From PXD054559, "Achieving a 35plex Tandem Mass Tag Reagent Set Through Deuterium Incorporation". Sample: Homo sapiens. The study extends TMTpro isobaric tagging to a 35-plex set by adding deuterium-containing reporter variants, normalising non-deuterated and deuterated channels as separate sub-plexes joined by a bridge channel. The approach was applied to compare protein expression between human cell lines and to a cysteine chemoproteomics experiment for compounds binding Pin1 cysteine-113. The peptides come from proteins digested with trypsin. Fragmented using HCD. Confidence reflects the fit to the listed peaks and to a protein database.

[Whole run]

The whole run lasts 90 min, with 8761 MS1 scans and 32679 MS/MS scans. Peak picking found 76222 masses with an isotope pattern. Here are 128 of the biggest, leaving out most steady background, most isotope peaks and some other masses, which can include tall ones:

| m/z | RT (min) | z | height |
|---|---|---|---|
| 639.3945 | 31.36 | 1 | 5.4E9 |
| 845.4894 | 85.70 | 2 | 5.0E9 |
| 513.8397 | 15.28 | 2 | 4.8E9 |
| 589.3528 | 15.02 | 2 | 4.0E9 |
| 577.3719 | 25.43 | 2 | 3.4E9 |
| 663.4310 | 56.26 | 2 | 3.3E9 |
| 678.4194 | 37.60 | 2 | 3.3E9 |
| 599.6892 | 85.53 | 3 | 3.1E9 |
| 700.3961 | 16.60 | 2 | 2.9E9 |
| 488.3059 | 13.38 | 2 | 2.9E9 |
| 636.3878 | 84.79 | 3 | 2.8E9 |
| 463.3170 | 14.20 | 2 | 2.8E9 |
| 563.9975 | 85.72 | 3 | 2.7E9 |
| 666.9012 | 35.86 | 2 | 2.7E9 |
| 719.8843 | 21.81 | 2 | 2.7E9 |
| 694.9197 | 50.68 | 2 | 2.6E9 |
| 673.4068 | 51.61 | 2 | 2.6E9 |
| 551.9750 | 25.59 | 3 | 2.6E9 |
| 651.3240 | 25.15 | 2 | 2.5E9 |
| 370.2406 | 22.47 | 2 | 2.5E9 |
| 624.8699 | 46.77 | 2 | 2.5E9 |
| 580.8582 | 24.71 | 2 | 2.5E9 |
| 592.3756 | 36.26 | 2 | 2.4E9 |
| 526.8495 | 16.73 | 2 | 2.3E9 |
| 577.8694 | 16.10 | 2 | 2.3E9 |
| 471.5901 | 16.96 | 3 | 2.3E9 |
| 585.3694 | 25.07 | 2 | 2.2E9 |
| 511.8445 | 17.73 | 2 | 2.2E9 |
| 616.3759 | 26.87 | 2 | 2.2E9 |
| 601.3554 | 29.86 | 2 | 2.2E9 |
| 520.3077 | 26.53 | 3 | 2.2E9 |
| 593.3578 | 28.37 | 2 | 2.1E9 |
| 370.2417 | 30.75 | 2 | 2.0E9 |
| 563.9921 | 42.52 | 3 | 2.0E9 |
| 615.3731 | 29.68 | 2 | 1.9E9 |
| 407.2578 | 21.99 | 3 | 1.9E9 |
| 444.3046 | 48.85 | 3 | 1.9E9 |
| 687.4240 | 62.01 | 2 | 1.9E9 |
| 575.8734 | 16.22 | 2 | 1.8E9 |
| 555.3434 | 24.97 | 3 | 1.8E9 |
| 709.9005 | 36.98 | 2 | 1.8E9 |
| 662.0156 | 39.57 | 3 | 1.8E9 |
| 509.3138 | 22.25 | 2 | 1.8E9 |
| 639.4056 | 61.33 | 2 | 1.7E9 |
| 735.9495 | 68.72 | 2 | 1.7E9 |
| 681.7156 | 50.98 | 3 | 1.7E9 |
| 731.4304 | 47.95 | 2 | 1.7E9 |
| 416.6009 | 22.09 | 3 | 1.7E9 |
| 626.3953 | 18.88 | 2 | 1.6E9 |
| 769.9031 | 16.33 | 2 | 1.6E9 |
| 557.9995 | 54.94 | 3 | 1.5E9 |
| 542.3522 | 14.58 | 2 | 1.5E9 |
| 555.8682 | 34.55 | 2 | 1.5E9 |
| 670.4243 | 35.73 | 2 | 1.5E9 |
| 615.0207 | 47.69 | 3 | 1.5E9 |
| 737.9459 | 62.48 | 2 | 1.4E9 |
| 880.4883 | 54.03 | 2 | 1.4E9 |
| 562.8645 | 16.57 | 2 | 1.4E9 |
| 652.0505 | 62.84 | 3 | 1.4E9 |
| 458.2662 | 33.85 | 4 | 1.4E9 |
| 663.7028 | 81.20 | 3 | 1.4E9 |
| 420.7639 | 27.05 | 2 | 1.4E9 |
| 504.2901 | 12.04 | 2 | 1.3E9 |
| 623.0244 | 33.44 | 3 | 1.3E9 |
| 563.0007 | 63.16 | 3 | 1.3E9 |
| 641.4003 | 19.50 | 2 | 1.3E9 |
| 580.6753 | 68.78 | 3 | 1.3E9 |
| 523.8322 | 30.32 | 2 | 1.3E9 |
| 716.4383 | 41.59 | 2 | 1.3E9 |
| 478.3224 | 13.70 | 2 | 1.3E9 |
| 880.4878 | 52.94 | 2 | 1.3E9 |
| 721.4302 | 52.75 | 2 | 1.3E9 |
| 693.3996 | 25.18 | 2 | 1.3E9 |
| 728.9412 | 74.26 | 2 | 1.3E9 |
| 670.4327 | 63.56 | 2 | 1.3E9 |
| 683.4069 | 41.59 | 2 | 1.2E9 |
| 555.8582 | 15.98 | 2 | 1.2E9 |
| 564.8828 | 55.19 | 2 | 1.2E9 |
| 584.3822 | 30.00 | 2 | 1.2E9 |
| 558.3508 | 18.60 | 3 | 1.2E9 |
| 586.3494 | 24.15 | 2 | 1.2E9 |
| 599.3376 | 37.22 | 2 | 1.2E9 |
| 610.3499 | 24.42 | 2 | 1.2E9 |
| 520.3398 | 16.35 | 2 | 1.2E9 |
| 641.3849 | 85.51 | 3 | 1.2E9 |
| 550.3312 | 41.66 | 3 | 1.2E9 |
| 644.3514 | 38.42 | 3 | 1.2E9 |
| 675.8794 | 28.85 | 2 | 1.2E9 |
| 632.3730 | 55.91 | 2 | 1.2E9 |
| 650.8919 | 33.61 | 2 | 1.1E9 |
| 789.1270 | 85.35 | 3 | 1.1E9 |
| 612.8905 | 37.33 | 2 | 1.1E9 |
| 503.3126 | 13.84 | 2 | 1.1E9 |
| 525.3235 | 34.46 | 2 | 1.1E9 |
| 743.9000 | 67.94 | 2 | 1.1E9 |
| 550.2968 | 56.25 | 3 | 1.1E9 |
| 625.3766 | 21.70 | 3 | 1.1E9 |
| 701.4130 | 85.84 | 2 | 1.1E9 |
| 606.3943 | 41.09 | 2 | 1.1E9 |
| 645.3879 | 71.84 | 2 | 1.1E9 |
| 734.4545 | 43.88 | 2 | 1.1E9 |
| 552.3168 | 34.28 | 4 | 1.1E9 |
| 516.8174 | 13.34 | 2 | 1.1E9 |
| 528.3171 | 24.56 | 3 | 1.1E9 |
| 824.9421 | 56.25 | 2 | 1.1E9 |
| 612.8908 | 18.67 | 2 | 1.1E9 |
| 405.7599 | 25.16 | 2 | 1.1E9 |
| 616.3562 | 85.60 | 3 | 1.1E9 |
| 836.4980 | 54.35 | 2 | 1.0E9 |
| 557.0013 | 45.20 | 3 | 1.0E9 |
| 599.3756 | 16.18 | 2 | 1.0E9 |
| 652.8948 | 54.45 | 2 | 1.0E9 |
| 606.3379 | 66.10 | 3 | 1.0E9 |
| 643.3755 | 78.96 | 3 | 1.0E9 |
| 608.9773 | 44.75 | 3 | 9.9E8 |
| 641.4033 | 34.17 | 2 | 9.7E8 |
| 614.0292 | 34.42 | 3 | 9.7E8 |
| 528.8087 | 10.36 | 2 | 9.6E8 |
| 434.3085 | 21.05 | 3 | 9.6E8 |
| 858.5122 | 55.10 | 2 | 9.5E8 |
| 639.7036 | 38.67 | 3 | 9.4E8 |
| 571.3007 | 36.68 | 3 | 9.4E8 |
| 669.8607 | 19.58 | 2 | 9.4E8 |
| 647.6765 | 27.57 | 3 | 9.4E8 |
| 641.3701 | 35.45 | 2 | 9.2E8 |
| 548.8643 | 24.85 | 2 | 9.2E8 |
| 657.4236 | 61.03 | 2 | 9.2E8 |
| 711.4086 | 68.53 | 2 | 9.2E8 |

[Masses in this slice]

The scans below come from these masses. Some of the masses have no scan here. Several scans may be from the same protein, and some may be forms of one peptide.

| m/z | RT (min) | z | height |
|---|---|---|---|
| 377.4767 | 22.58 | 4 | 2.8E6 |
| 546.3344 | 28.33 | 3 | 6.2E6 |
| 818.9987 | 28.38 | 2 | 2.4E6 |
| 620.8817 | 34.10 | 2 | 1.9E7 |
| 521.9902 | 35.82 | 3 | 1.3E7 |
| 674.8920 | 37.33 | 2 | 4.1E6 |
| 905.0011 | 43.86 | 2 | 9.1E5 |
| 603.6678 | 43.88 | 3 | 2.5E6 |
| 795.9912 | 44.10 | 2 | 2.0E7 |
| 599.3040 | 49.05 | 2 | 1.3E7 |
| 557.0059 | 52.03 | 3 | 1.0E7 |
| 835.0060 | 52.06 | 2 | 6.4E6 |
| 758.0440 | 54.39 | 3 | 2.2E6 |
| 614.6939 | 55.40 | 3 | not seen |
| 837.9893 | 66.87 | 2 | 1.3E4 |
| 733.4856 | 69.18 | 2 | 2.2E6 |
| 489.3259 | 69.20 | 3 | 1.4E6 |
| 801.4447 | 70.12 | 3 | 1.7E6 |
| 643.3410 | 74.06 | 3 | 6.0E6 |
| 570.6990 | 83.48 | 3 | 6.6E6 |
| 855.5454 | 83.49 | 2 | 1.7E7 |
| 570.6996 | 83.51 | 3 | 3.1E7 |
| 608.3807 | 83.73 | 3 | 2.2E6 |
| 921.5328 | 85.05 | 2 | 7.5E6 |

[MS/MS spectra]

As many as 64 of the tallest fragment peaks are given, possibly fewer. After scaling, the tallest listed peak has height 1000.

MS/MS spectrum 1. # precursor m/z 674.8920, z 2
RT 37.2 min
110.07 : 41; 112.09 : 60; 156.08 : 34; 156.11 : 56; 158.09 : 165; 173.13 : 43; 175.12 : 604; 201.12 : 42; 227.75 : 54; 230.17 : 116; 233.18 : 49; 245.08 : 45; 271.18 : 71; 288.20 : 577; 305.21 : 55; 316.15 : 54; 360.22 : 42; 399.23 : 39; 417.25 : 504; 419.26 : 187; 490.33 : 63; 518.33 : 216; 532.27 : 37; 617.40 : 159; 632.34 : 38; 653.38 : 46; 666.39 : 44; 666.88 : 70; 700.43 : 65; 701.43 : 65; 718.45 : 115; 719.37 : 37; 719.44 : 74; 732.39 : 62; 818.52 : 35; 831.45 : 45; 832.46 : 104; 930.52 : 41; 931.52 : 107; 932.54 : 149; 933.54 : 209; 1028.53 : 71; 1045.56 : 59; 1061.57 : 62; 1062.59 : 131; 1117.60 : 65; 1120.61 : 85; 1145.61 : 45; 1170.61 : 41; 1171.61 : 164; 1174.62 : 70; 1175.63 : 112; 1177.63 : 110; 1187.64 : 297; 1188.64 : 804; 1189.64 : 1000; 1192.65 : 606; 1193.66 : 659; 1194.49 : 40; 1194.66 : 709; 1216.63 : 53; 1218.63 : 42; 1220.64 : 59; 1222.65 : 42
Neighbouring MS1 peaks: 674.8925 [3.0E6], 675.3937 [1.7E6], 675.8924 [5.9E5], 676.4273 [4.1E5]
Peak annotations:
- imm(R-NH3), 112.09
- y1-NH3, 158.09
- y1, 175.12
- y2-NH3, 271.18
- y2, 288.20
- whole tag, 305.21
- int. TVD, 316.15
- y3-H2O, 399.23
- y3, 417.25
- b1, 419.26
- a2, 490.33
- b2, 518.33
- y4, 532.27
- b3, 617.40
- b4-H2O, 700.43
- b4, 718.45
- y6, 732.39
- y7, 831.45
- y8, 930.52
- b6, 932.54
- b7, 1061.57
Potential peptides:
1) [TMTpro]-NVVTVDELR [very high, 99%]
Source protein: Haloacid dehalogenase-like hydrolase domain-containing 5 (HDHD5, Q9BXW7)

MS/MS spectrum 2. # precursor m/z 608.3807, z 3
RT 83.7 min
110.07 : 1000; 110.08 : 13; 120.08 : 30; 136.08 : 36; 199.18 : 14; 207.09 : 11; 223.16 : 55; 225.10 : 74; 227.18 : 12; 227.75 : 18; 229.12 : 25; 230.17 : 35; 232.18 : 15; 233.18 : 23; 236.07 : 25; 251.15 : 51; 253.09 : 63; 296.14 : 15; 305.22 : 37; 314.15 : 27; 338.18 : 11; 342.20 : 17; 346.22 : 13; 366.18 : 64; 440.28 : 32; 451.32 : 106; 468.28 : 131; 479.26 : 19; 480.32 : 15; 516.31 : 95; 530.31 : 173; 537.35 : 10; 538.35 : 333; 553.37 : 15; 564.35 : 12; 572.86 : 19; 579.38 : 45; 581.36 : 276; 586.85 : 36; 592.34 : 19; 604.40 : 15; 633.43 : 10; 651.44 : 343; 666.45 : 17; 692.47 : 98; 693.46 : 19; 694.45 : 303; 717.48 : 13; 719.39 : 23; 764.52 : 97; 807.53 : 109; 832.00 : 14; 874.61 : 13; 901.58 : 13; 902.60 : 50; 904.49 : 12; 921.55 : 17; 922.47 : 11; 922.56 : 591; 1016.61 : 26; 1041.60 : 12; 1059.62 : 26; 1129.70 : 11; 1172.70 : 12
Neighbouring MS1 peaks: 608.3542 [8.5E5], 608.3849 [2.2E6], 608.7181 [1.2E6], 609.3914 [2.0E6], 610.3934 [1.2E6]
Peak annotations:
- imm(H), 110.07
- imm(Y), 136.08
- int. LI-CO, 199.18
- int. HL-CO, 223.16
- int. DH-CO, 225.10
- int. LI, 227.18
- int. ID, 229.12
- int. HL, 251.15
- int. DH, 253.09
- whole tag, 305.22
- int. IID, 342.20
- int. IDH, 366.18
- a1, 440.28
- y1, 451.32
- b1, 468.28
- int. IIDH, 479.26
- b6++, 530.31
- y2, 538.35
- a2, 553.37
- b2, 581.36
- b7++, 586.85
- y3-H2O, 633.43
- y3, 651.44
- a3, 666.45
- b3, 694.45
- y4, 764.52
- b4, 807.53
- y5, 901.58
- b5, 922.56
- y6, 1016.61
- b6-H2O, 1041.60
- b6, 1059.62
- y7, 1129.70
- b7, 1172.70
Potential peptides:
1) [TMTpro]-YLIIDHLISK[TMTpro] [very high, 99%]
Source protein: HEAT repeat-containing protein 1 (HEATR1, Q9H583)

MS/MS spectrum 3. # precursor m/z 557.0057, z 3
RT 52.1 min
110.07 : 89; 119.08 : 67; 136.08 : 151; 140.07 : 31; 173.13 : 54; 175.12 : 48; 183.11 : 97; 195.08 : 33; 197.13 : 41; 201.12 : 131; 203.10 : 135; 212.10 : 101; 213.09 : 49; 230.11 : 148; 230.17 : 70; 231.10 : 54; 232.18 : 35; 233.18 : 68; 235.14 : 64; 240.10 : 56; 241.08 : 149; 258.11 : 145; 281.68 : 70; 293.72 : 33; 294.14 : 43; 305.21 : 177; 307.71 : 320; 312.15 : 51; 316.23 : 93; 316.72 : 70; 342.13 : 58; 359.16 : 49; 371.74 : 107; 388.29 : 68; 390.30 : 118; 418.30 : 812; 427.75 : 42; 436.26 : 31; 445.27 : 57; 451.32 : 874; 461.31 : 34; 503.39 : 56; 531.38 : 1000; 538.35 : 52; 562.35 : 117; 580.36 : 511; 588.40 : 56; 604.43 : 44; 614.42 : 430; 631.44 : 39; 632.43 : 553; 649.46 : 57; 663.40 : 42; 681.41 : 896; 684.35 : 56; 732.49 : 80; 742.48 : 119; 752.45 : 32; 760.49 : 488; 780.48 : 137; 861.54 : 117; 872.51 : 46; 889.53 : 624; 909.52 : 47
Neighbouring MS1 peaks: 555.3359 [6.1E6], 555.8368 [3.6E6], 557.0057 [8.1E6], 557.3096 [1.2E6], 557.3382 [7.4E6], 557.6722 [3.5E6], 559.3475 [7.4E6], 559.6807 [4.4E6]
Peak annotations:
- int. VT-CO, 173.13
- int. VT-H2O, 183.11
- int. VT, 201.12
- int. TE-CO, 203.10
- int. TQ-H2O, 212.10
- int. TE-H2O, 213.09
- int. TQ, 230.11
- int. TE, 231.10
- int. QE-H2O, 240.10
- int. QE, 258.11
- y2-H2O++, 281.68
- whole tag, 305.21
- int. TQE, 359.16
- a1, 390.30
- b1, 418.30
- y1, 451.32
- a2, 503.39
- b2, 531.38
- y2-H2O, 562.35
- y2, 580.36
- a3, 604.43
- b3-H2O, 614.42
- b3, 632.43
- y3-H2O, 663.40
- y3, 681.41
- a4, 732.49
- b4-H2O, 742.48
- b4, 760.49
- y4, 780.48
- a5, 861.54
- b5-NH3, 872.51
- b5, 889.53
- y5, 909.52
Potential peptides:
1) [TMTpro]-LLTQEVTEK[TMTpro] [very high, 99%]
Source protein: Suppressor APC domain-containing protein 2 (SAPCD2, Q86UD0)

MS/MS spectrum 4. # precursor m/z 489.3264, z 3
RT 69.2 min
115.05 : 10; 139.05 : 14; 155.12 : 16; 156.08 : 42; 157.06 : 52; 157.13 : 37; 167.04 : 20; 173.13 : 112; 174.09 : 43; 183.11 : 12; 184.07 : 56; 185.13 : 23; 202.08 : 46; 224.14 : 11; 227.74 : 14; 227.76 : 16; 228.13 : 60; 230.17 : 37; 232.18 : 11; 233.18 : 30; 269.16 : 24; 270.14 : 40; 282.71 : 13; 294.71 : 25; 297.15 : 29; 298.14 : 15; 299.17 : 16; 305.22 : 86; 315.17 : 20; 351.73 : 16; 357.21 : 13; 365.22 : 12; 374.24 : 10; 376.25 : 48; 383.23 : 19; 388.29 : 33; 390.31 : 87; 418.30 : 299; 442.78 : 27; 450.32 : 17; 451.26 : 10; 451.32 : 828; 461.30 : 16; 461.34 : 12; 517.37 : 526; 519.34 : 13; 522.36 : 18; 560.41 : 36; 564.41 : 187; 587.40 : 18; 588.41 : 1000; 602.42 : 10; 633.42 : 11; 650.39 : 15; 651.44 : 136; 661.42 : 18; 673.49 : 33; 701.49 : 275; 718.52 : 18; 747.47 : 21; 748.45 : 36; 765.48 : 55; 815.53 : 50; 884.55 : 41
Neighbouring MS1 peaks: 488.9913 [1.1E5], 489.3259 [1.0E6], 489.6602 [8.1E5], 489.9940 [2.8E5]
Peak annotations:
- int. AL-CO, 157.13
- int. NS-CO, 174.09
- int. NS-H2O, 184.07
- int. AL, 185.13
- int. NS, 202.08
- int. LN, 228.13
- y2++, 282.71
- int. LNS-H2O, 297.15
- int. ALN, 299.17
- whole tag, 305.22
- int. LNS, 315.17
- y4-H2O++, 374.24
- a1, 390.31
- b1, 418.30
- y1, 451.32
- b2, 517.37
- a3, 560.41
- y2, 564.41
- b3, 588.41
- y3-H2O, 633.42
- y3, 651.44
- a4, 673.49
- b4, 701.49
- y4-H2O, 747.47
- y4-NH3, 748.45
- y4, 765.48
- b5, 815.53
- b6-H2O, 884.55
Potential peptides:
1) [TMTpro]-LVALNSLK[TMTpro] [very high, 99%]
Source protein: Volume-regulated anion channel subunit LRRC8E (LRRC8E, Q6NSJ5)

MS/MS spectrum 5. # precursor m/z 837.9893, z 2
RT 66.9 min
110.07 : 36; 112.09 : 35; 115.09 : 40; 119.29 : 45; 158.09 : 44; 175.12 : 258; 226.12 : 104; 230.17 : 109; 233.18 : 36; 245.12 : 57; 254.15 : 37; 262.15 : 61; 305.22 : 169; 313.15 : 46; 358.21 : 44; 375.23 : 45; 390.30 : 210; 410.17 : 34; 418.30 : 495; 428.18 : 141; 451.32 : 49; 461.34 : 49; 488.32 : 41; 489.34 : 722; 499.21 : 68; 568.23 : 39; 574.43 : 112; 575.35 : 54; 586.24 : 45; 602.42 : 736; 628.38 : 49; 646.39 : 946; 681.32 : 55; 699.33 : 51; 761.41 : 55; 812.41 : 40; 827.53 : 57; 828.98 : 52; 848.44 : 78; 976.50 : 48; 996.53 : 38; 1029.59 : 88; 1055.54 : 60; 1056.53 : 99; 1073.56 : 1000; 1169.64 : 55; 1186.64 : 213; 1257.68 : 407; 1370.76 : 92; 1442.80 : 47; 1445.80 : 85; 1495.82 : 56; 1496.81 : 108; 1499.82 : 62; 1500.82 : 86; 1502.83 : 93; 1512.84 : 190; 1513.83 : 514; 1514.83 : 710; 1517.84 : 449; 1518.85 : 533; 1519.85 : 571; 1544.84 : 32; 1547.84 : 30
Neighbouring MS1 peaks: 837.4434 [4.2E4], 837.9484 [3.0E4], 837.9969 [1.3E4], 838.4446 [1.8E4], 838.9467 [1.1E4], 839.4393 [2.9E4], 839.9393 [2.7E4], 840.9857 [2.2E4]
Peak annotations:
- imm(R-NH3), 112.09
- y1-NH3, 158.09
- y1, 175.12
- int. PQ, 226.12
- y2-NH3, 245.12
- y2, 262.15
- whole tag, 305.22
- int. PQS, 313.15
- y3-NH3, 358.21
- y3, 375.23
- a1, 390.30
- b1, 418.30
- int. PQSD, 428.18
- a2, 461.34
- y4, 488.32
- b2, 489.34
- int. PQSDA, 499.21
- a3, 574.43
- y5, 575.35
- int. PQSDAS, 586.24
- b3, 602.42
- y6-H2O, 628.38
- y6, 646.39
- y7, 761.41
- b5, 827.53
- parent-H2O++, 828.98
- y8, 848.44
- y9, 976.50
- b7, 1029.59
- y10-H2O, 1055.54
- y10-NH3, 1056.53
- y10, 1073.56
- b9-H2O, 1169.64
- y11, 1186.64
- y12, 1257.68
Potential peptides:
1) [TMTpro]-LALPQSDASLLSR [very high, 99%]
Source protein: HEAT repeat-containing protein 1 (HEATR1, Q9H583)

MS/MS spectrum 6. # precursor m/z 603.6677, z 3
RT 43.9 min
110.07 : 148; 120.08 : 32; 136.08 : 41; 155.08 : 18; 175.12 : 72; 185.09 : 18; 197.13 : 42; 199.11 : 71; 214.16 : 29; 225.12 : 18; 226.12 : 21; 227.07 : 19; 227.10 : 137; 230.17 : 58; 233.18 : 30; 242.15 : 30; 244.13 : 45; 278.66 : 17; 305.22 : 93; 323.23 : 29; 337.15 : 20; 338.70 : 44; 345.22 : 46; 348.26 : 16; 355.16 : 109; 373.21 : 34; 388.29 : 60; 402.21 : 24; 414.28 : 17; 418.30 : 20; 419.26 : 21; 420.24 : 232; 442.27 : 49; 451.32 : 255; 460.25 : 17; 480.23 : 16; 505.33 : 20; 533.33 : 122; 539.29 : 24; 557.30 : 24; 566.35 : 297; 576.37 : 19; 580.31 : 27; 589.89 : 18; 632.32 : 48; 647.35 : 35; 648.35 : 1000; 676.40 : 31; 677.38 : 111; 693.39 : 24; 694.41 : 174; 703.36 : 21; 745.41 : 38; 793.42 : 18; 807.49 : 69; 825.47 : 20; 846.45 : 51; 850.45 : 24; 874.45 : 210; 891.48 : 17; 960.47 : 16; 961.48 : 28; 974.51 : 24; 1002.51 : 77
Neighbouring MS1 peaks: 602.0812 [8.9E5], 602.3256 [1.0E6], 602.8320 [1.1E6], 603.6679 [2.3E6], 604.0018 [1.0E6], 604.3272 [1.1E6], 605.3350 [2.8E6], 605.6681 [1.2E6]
Peak annotations:
- int. PE-CO, 199.11
- int. QL-CO, 214.16
- int. PE, 227.10
- int. QL, 242.15
- whole tag, 305.22
- int. PEQ-H2O, 337.15
- y3-H2O++, 338.70
- int. PEQ, 355.16
- b1, 420.24
- y1, 451.32
- a2, 505.33
- b2, 533.33
- y2, 566.35
- b3, 648.35
- y3-H2O, 676.40
- y3-NH3, 677.38
- y3, 694.41
- b4, 745.41
- y4, 807.49
- a5, 846.45
- b5, 874.45
- a6, 974.51
- b6, 1002.51
Potential peptides:
1) [TMTpro]-DIDPEQLQDK[TMTpro] [very high, 99%]
Source protein: Importin subunit beta-1 (KPNB1, Q14974)

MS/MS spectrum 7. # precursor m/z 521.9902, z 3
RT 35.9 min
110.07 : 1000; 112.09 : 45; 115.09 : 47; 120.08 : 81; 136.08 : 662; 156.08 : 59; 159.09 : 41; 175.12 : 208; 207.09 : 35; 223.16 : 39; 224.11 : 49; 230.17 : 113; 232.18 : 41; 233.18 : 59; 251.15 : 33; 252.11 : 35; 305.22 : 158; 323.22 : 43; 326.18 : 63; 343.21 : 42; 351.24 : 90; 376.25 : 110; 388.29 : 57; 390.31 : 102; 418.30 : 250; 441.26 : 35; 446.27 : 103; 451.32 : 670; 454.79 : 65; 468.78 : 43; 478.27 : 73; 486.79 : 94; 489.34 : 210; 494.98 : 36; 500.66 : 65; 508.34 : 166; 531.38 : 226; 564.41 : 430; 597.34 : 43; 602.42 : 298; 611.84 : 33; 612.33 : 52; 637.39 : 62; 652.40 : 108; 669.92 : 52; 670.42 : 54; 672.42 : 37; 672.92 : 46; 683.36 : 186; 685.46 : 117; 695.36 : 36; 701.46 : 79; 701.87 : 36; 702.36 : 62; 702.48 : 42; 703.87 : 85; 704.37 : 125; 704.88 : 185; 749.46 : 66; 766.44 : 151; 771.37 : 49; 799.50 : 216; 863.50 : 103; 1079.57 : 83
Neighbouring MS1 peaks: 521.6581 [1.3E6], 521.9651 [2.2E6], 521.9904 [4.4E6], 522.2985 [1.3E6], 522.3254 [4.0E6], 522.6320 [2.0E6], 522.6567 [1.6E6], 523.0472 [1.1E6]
Peak annotations:
- imm(H), 110.07
- int. HL-CO, 223.16
- int. NH-CO, 224.11
- int. HL, 251.15
- int. NH, 252.11
- whole tag, 305.22
- y3++, 351.24
- a1, 390.31
- b1, 418.30
- y1, 451.32
- parent-CH4SO+++, 500.66
- b2, 531.38
- y2, 564.41
- b3, 602.42
- b4-CH4SO, 685.46
- y3, 701.46
- b4, 749.46
- b5-CH4SO, 799.50
- b5, 863.50
Potential peptides:
1) [TMTpro]-ILAM[Oxidation]NHLK[TMTpro] [very high, 99%]
Source protein: HEAT repeat-containing protein 1 (HEATR1, Q9H583)

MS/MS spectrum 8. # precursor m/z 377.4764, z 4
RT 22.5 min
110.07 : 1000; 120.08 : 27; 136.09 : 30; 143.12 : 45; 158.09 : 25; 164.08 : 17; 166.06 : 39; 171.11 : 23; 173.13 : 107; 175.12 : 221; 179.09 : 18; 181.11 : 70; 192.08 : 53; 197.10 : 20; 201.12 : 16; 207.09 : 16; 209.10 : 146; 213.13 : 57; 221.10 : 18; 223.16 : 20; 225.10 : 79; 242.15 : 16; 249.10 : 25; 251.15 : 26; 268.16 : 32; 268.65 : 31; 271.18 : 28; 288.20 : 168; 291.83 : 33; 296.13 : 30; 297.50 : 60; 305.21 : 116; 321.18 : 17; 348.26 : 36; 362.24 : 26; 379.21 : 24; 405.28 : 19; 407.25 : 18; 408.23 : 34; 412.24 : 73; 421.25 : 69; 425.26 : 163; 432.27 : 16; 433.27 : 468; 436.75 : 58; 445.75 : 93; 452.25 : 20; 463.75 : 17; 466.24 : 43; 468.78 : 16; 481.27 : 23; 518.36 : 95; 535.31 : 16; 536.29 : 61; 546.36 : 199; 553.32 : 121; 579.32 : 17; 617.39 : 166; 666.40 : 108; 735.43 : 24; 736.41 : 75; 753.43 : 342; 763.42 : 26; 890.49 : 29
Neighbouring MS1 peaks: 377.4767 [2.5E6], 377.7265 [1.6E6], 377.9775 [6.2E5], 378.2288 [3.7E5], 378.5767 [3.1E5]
Peak annotations:
- imm(H), 110.07
- int. GL-CO, 143.12
- y1-NH3, 158.09
- int. GL, 171.11
- int. SL-CO, 173.13
- y1, 175.12
- int. AH-CO, 181.11
- int. HS-CO, 197.10
- int. SL, 201.12
- int. HS-H2O, 207.09
- int. AH, 209.10
- y3++, 213.13
- int. HL-CO, 223.16
- int. HS, 225.10
- int. LQ, 242.15
- int. HL, 251.15
- y4-NH3++, 268.65
- y2-NH3, 271.18
- y2, 288.20
- int. AHS, 296.13
- y7+++, 297.50
- whole tag, 305.21
- y8+++, 321.18
- a1, 348.26
- int. LQH, 379.21
- a2, 405.28
- y3-H2O, 407.25
- y3-NH3, 408.23
- b6-H2O++, 412.24
- b6++, 421.25
- y3, 425.26
- b2, 433.27
- y7-H2O++, 436.75
- y7++, 445.75
- int. HSLQ, 466.24
- b7-H2O++, 468.78
- y8++, 481.27
- a3, 518.36
- y4-H2O, 535.31
- y4-NH3, 536.29
- b3, 546.36
- y4, 553.32
- b4, 617.39
- y5, 666.40
- y6-H2O, 735.43
- y6-NH3, 736.41
- y6, 753.43
- y7, 890.49
Potential peptides:
1) [TMTpro]-AGLAHSLQHLR [very high, 99%]
Source protein: Neugrin (NGRN, Q9NPE2)

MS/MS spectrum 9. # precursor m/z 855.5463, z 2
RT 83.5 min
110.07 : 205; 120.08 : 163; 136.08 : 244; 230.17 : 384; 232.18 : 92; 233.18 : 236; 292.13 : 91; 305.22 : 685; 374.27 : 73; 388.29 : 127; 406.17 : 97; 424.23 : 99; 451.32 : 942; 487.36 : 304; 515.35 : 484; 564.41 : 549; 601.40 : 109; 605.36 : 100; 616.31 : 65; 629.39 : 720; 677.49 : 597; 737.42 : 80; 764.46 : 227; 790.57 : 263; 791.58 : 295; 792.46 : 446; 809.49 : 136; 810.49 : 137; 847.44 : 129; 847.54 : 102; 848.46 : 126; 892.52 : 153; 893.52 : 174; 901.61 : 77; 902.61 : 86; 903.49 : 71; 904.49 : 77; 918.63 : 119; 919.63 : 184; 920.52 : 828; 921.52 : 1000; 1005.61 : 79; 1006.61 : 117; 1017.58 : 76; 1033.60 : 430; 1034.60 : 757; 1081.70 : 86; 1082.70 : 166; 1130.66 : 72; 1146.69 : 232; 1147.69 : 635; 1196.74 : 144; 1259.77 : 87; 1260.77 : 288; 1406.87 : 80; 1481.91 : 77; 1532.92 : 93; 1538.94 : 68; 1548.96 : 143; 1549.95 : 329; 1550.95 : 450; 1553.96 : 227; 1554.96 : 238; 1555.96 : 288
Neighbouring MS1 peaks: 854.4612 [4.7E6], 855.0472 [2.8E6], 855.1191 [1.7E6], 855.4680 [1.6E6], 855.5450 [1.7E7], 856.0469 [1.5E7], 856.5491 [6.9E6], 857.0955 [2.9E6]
Peak annotations:
- imm(Y), 136.08
- int. YQ, 292.13
- whole tag, 305.22
- a1, 374.27
- int. NYQ, 406.17
- y1, 451.32
- a2, 487.36
- b2, 515.35
- y2, 564.41
- a3, 601.40
- b3, 629.39
- y3, 677.49
- a4, 764.46
- y4, 790.57
- b4, 792.46
- a5, 892.52
- a5 M+1, 893.52
- y5-NH3, 901.61
- y5-NH3 M+1, 902.61
- b5-NH3, 903.49
- b5-NH3 M+1, 904.49
- y5, 918.63
- b5, 920.52
- a6, 1005.61
- b6, 1033.60
- y6, 1081.70
- b7, 1146.69
- b8, 1259.77
Potential peptides:
1) [TMTpro]-PLNYQILLK[TMTpro] [very high, 99%]
Source protein: HEAT repeat-containing protein 1 (HEATR1, Q9H583)

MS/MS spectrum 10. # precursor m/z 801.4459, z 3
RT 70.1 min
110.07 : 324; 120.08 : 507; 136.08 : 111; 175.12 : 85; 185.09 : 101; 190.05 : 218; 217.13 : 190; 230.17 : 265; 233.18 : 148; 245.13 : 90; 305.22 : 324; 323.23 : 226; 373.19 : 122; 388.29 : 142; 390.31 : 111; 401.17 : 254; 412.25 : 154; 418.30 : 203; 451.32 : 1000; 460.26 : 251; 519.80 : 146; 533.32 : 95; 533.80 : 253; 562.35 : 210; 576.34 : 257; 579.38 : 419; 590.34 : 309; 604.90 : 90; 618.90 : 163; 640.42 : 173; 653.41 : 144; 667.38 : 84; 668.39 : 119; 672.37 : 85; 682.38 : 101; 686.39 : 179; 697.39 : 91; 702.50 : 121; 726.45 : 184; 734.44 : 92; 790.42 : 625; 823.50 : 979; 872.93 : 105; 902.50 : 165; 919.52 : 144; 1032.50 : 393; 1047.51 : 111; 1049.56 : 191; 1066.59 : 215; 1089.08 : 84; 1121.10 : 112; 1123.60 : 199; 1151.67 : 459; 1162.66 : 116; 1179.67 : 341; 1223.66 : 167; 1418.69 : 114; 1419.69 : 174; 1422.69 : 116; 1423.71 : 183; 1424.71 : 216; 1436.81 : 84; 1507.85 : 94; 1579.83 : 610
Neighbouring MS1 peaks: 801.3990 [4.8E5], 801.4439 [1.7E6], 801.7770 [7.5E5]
Peak annotations:
- imm(F), 120.08
- int. PS, 185.09
- int. PF-CO, 217.13
- int. PF, 245.13
- whole tag, 305.22
- int. PFQ, 373.19
- a1, 390.31
- int. PSTD, 401.17
- y4++, 412.25
- b1, 418.30
- y1, 451.32
- b5++, 460.26
- b2, 533.32
- b6++, 533.80
- y2-NH3, 562.35
- y2, 579.38
- b7++, 590.34
- b9++, 682.38
- y3, 726.45
- b11++, 790.42
- y4, 823.50
- b5-NH3, 902.50
- b5, 919.52
- b6-NH3, 1049.56
- b6, 1066.59
- a7, 1151.67
- b7, 1179.67
- y8, 1223.66
- b11, 1579.83
Potential peptides:
1) [TMTpro]-IDRTEFIPSTDPFQK[TMTpro] [very high, 99%]
Source protein: Coiled-coil domain-containing protein 134 (CCDC134, Q9H6E4)

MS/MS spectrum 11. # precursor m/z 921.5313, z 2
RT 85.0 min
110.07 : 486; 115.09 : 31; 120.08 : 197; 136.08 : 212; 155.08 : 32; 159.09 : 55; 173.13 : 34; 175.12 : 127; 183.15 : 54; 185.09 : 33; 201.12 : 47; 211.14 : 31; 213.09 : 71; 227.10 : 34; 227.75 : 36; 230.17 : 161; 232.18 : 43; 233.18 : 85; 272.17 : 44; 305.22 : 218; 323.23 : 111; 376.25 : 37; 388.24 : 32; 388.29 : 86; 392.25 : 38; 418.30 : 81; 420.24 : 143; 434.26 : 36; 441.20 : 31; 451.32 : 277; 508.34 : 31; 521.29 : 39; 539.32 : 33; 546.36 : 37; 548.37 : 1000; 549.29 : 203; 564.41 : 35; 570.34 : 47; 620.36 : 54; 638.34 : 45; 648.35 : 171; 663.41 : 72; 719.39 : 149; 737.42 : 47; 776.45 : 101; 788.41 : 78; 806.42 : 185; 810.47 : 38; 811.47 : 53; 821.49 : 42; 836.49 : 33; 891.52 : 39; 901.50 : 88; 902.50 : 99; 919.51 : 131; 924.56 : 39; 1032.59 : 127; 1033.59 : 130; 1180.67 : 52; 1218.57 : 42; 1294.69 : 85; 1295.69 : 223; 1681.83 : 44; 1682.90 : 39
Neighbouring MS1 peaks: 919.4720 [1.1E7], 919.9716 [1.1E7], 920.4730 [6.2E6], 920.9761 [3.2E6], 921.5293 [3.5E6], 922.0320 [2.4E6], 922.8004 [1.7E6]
Peak annotations:
- imm(F), 120.08
- int. SL-CO, 173.13
- int. DP-CO, 185.09
- int. SL, 201.12
- int. DP, 213.09
- whole tag, 305.22
- a1, 392.25
- b1, 420.24
- y1, 451.32
- a2, 521.29
- y2, 548.37
- b2, 549.29
- a3, 620.36
- b3, 648.35
- y3, 663.41
- b4, 719.39
- b5-H2O, 788.41
- b5, 806.42
- y4, 810.47
- a6, 891.52
- b6-H2O, 901.50
- b6-H2O M+1, 902.50
- b6, 919.51
- b7, 1032.59
- b7 M+1, 1033.59
- b9, 1294.69
Potential peptides:
1) [TMTpro]-DEVASLLFDPK[TMTpro] [very high, 99%]
Source protein: HEAT repeat-containing protein 1 (HEATR1, Q9H583)

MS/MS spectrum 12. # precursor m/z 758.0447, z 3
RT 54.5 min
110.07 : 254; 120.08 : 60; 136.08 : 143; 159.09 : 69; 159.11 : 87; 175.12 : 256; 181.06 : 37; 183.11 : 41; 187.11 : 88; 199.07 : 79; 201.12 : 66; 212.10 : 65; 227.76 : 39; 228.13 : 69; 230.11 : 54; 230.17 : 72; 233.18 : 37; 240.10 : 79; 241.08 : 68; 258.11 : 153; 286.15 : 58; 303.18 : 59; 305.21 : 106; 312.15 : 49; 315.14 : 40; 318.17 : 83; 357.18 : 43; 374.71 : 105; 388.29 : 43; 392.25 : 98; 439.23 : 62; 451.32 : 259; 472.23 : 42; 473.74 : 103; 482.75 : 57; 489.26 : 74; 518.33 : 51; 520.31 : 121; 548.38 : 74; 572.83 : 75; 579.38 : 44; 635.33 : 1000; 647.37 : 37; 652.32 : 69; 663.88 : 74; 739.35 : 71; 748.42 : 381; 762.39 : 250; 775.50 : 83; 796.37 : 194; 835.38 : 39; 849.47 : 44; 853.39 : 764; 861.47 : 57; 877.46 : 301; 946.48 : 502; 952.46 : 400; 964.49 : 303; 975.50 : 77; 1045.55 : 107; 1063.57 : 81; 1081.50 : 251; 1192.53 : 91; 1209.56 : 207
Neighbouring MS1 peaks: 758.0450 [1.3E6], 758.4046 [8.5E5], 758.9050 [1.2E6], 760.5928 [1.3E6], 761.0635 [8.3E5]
Peak annotations:
- imm(Y), 136.08
- imm(W), 159.09
- int. SV-CO, 159.11
- y1, 175.12
- int. SV, 187.11
- int. VQ, 228.13
- int. QE-CO, 230.11
- int. QE-H2O, 240.10
- int. QE, 258.11
- y2-NH3, 286.15
- y2, 303.18
- whole tag, 305.21
- int. WQ, 315.14
- int. QDL, 357.18
- b1, 392.25
- y3-NH3, 472.23
- y3, 489.26
- b2, 520.31
- b3, 635.33
- y4, 652.32
- y5, 739.35
- b4, 748.42
- y6, 796.37
- y7-H2O, 835.38
- a5, 849.47
- y7, 853.39
- b5, 877.46
- b6-H2O, 946.48
- y8, 952.46
- b6, 964.49
- b7-H2O, 1045.55
- y9, 1081.50
- y10-NH3, 1192.53
- y10, 1209.56
Potential peptides:
1) [TMTpro]-SQDLESVQEVGGSYWQR [very high, 99%]
Source protein: HEAT repeat-containing protein 1 (HEATR1, Q9H583)

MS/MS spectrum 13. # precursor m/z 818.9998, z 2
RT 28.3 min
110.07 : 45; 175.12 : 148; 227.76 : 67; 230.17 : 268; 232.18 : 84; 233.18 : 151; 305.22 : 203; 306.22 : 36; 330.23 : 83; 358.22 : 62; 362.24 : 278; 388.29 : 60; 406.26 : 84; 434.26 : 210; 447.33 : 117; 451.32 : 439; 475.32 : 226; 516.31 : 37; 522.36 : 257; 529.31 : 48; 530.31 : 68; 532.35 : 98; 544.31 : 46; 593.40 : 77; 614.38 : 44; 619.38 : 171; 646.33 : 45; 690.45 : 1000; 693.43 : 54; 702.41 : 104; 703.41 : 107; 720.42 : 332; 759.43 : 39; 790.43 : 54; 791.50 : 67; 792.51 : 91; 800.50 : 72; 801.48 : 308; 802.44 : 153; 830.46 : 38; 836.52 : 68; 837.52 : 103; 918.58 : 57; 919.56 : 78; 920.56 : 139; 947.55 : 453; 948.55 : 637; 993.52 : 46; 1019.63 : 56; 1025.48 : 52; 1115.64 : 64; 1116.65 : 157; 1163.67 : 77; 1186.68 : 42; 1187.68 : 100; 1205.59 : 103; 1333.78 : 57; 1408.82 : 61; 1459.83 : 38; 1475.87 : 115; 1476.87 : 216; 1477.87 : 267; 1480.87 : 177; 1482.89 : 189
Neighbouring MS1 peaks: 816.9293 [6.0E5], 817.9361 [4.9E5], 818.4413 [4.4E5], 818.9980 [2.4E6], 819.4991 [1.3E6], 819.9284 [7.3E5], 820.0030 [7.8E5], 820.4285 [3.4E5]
Peak annotations:
- whole tag, 305.22
- b1, 362.24
- a2, 447.33
- y1, 451.32
- b2, 475.32
- y2, 522.36
- b3, 532.35
- y3, 593.40
- b4, 619.38
- y4, 690.45
- b5-H2O, 702.41
- b5, 720.42
- b6-H2O, 801.48
- a7, 919.56
- b7, 947.55
- b9, 1115.64
- b10, 1186.68
Potential peptides:
1) [TMTpro]-GIGSTVQPAAK[TMTpro] [very high, 99%]
Source protein: BRCA2-interacting transcriptional repressor EMSY (EMSY, Q7Z589)

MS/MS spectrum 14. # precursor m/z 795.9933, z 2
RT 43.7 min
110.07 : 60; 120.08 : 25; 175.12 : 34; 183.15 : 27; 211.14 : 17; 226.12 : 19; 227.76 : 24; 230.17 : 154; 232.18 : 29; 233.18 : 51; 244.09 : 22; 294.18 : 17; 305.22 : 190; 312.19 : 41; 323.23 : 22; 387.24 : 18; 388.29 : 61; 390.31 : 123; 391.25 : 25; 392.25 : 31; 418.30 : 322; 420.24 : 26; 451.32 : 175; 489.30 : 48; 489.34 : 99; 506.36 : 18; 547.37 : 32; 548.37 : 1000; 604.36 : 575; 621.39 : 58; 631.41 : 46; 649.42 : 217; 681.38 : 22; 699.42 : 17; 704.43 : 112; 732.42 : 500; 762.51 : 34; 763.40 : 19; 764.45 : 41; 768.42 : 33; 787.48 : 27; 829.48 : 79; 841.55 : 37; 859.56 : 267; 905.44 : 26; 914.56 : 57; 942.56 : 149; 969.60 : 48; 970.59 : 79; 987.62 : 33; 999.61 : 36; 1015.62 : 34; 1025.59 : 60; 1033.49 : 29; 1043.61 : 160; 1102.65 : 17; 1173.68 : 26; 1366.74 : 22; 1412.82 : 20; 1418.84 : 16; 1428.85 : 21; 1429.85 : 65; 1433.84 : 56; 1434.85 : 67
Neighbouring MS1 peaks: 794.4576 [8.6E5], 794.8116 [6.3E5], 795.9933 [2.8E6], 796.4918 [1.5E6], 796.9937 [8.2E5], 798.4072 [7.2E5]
Peak annotations:
- int. PL-CO, 183.15
- int. PL, 211.14
- int. QP, 226.12
- int. DQ, 244.09
- int. PLT-H2O, 294.18
- whole tag, 305.22
- int. PLT, 312.19
- a1, 390.31
- b1, 418.30
- y1, 451.32
- b2, 489.34
- y2, 548.37
- b3, 604.36
- y3-H2O, 631.41
- y3, 649.42
- a4, 704.43
- b4, 732.42
- y4, 762.51
- parent-NH3++, 787.48
- b5, 829.48
- y5-H2O, 841.55
- y5, 859.56
- a6, 914.56
- b6, 942.56
- y6-H2O, 969.60
- y6-NH3, 970.59
- y6, 987.62
- a7, 1015.62
- b7-H2O, 1025.59
- b7, 1043.61
- y7, 1102.65
- y8, 1173.68
Potential peptides:
1) [TMTpro]-LADQPLTPK[TMTpro] [very high, 99%]
Source protein: Ubiquitin-like protein 7 (UBL7, Q96S82)

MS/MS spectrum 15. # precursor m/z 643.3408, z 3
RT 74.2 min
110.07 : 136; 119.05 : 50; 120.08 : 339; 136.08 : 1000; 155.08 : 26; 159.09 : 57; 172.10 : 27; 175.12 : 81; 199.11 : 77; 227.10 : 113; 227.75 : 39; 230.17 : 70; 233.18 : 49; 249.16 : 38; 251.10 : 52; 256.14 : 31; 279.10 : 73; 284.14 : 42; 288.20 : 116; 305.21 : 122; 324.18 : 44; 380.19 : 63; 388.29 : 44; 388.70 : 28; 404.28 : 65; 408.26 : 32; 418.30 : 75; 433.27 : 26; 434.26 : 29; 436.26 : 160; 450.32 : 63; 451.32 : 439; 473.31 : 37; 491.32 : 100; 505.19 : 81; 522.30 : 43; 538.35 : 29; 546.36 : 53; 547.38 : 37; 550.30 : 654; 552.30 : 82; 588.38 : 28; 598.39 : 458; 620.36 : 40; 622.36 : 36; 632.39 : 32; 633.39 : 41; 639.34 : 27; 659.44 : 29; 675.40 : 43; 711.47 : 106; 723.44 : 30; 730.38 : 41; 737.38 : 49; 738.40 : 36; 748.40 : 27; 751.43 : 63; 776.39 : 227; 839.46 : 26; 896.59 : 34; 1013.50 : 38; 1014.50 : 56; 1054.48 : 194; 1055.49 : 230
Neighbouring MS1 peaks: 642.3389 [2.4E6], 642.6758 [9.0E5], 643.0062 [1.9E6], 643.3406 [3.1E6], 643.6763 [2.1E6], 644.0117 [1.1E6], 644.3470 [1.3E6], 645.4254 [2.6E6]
Peak annotations:
- imm(F), 120.08
- imm(Y), 136.08
- int. PE-CO, 199.11
- int. PE, 227.10
- int. YD-CO, 251.10
- int. YD, 279.10
- whole tag, 305.21
- a1, 408.26
- b1, 436.26
- y1, 451.32
- int. PEYD, 505.19
- a2, 522.30
- b2, 550.30
- y2, 598.39
- y3, 711.47
- a4, 748.40
- b4, 776.39
- b6, 1054.48
- b6 M+1, 1055.49
Potential peptides:
1) [TMTpro]-MNPEYDYLFK[TMTpro] [very high, 99%]
Source protein: Ras-related protein Rab-1B (RAB1B, Q9H0U4) (or a close relative)

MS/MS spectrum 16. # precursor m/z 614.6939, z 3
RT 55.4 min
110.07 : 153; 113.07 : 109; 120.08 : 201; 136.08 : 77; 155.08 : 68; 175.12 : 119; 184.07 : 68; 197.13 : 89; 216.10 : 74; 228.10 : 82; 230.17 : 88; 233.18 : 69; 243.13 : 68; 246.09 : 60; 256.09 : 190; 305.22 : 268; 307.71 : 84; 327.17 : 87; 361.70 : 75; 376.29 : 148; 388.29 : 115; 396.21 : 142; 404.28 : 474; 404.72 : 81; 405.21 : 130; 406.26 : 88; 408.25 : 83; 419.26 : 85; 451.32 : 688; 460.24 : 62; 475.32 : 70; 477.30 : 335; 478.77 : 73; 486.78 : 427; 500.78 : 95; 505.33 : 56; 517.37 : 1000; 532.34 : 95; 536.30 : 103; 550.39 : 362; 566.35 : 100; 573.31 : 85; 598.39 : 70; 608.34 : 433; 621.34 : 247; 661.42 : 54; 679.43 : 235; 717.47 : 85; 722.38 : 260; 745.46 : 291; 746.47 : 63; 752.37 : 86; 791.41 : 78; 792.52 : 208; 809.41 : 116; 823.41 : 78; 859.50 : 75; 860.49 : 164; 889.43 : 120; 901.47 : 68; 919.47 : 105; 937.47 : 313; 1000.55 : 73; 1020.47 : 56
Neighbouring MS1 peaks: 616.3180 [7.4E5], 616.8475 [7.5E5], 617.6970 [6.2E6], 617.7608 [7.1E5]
Peak annotations:
- whole tag, 305.22
- b1, 406.26
- y1, 451.32
- b2, 477.30
- y2, 550.39
- b3, 608.34
- y3-H2O, 661.42
- y3, 679.43
- b4, 722.38
- b5-H2O, 791.41
- y4, 792.52
- b5, 809.41
- b6-H2O, 919.47
- b6, 937.47
Potential peptides:
1) [TMTpro]-TAMNSQILEVK[TMTpro] [very high, 99%]
Source protein: Zinc finger protein 292 (ZNF292, O60281)

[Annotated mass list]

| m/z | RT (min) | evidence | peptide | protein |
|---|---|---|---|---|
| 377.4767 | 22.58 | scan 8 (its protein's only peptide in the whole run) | [TMTpro]-AGLAHSLQHLR | NGRN (rests on one peptide) |
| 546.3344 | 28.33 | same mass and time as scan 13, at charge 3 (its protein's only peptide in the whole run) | [TMTpro]-GIGSTVQPAAK[TMTpro] | EMSY (rests on one peptide) |
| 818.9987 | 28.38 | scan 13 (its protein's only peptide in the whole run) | [TMTpro]-GIGSTVQPAAK[TMTpro] | EMSY (rests on one peptide) |
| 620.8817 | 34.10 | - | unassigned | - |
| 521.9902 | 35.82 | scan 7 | [TMTpro]-ILAM[Oxidation]NHLK[TMTpro] | HEATR1 |
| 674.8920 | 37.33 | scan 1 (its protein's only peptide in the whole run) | [TMTpro]-NVVTVDELR | HDHD5 (rests on one peptide) |
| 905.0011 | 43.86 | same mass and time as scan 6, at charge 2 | [TMTpro]-DIDPEQLQDK[TMTpro] | KPNB1 |
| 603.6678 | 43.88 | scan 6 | [TMTpro]-DIDPEQLQDK[TMTpro] | KPNB1 |
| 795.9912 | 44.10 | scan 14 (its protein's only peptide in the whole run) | [TMTpro]-LADQPLTPK[TMTpro] | UBL7 (rests on one peptide) |
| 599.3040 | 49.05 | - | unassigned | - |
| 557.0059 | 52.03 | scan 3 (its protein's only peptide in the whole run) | [TMTpro]-LLTQEVTEK[TMTpro] | SAPCD2 (rests on one peptide) |
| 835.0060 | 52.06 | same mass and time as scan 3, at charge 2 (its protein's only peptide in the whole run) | [TMTpro]-LLTQEVTEK[TMTpro] | SAPCD2 (rests on one peptide) |
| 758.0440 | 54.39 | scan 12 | [TMTpro]-SQDLESVQEVGGSYWQR | HEATR1 |
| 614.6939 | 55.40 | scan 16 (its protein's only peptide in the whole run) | [TMTpro]-TAMNSQILEVK[TMTpro] | ZNF292 (rests on one peptide) |
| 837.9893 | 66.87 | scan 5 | [TMTpro]-LALPQSDASLLSR | HEATR1 |
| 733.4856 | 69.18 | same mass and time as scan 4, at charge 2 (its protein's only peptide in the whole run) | [TMTpro]-LVALNSLK[TMTpro] | LRRC8E (rests on one peptide) |
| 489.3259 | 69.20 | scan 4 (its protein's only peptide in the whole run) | [TMTpro]-LVALNSLK[TMTpro] | LRRC8E (rests on one peptide) |
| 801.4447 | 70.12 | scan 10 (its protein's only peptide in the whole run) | [TMTpro]-IDRTEFIPSTDPFQK[TMTpro] | CCDC134 (rests on one peptide) |
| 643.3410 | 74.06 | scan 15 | [TMTpro]-MNPEYDYLFK[TMTpro] | RAB1B (or a close relative) |
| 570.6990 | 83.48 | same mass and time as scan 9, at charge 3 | [TMTpro]-PLNYQILLK[TMTpro] | HEATR1 |
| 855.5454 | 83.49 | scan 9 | [TMTpro]-PLNYQILLK[TMTpro] | HEATR1 |
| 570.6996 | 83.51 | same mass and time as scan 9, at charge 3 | [TMTpro]-PLNYQILLK[TMTpro] | HEATR1 |
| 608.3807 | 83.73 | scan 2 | [TMTpro]-YLIIDHLISK[TMTpro] | HEATR1 |
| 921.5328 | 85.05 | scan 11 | [TMTpro]-DEVASLLFDPK[TMTpro] | HEATR1 |

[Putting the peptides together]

- Scans 2, 5, 7, 9, 11 and 12: 6 peptides of HEAT repeat-containing protein 1 (HEATR1, Q9H583). These scans cover residues 11-34, 496-503, 953-962, 1190-1206 and 2064-2072 of its 2144 residues.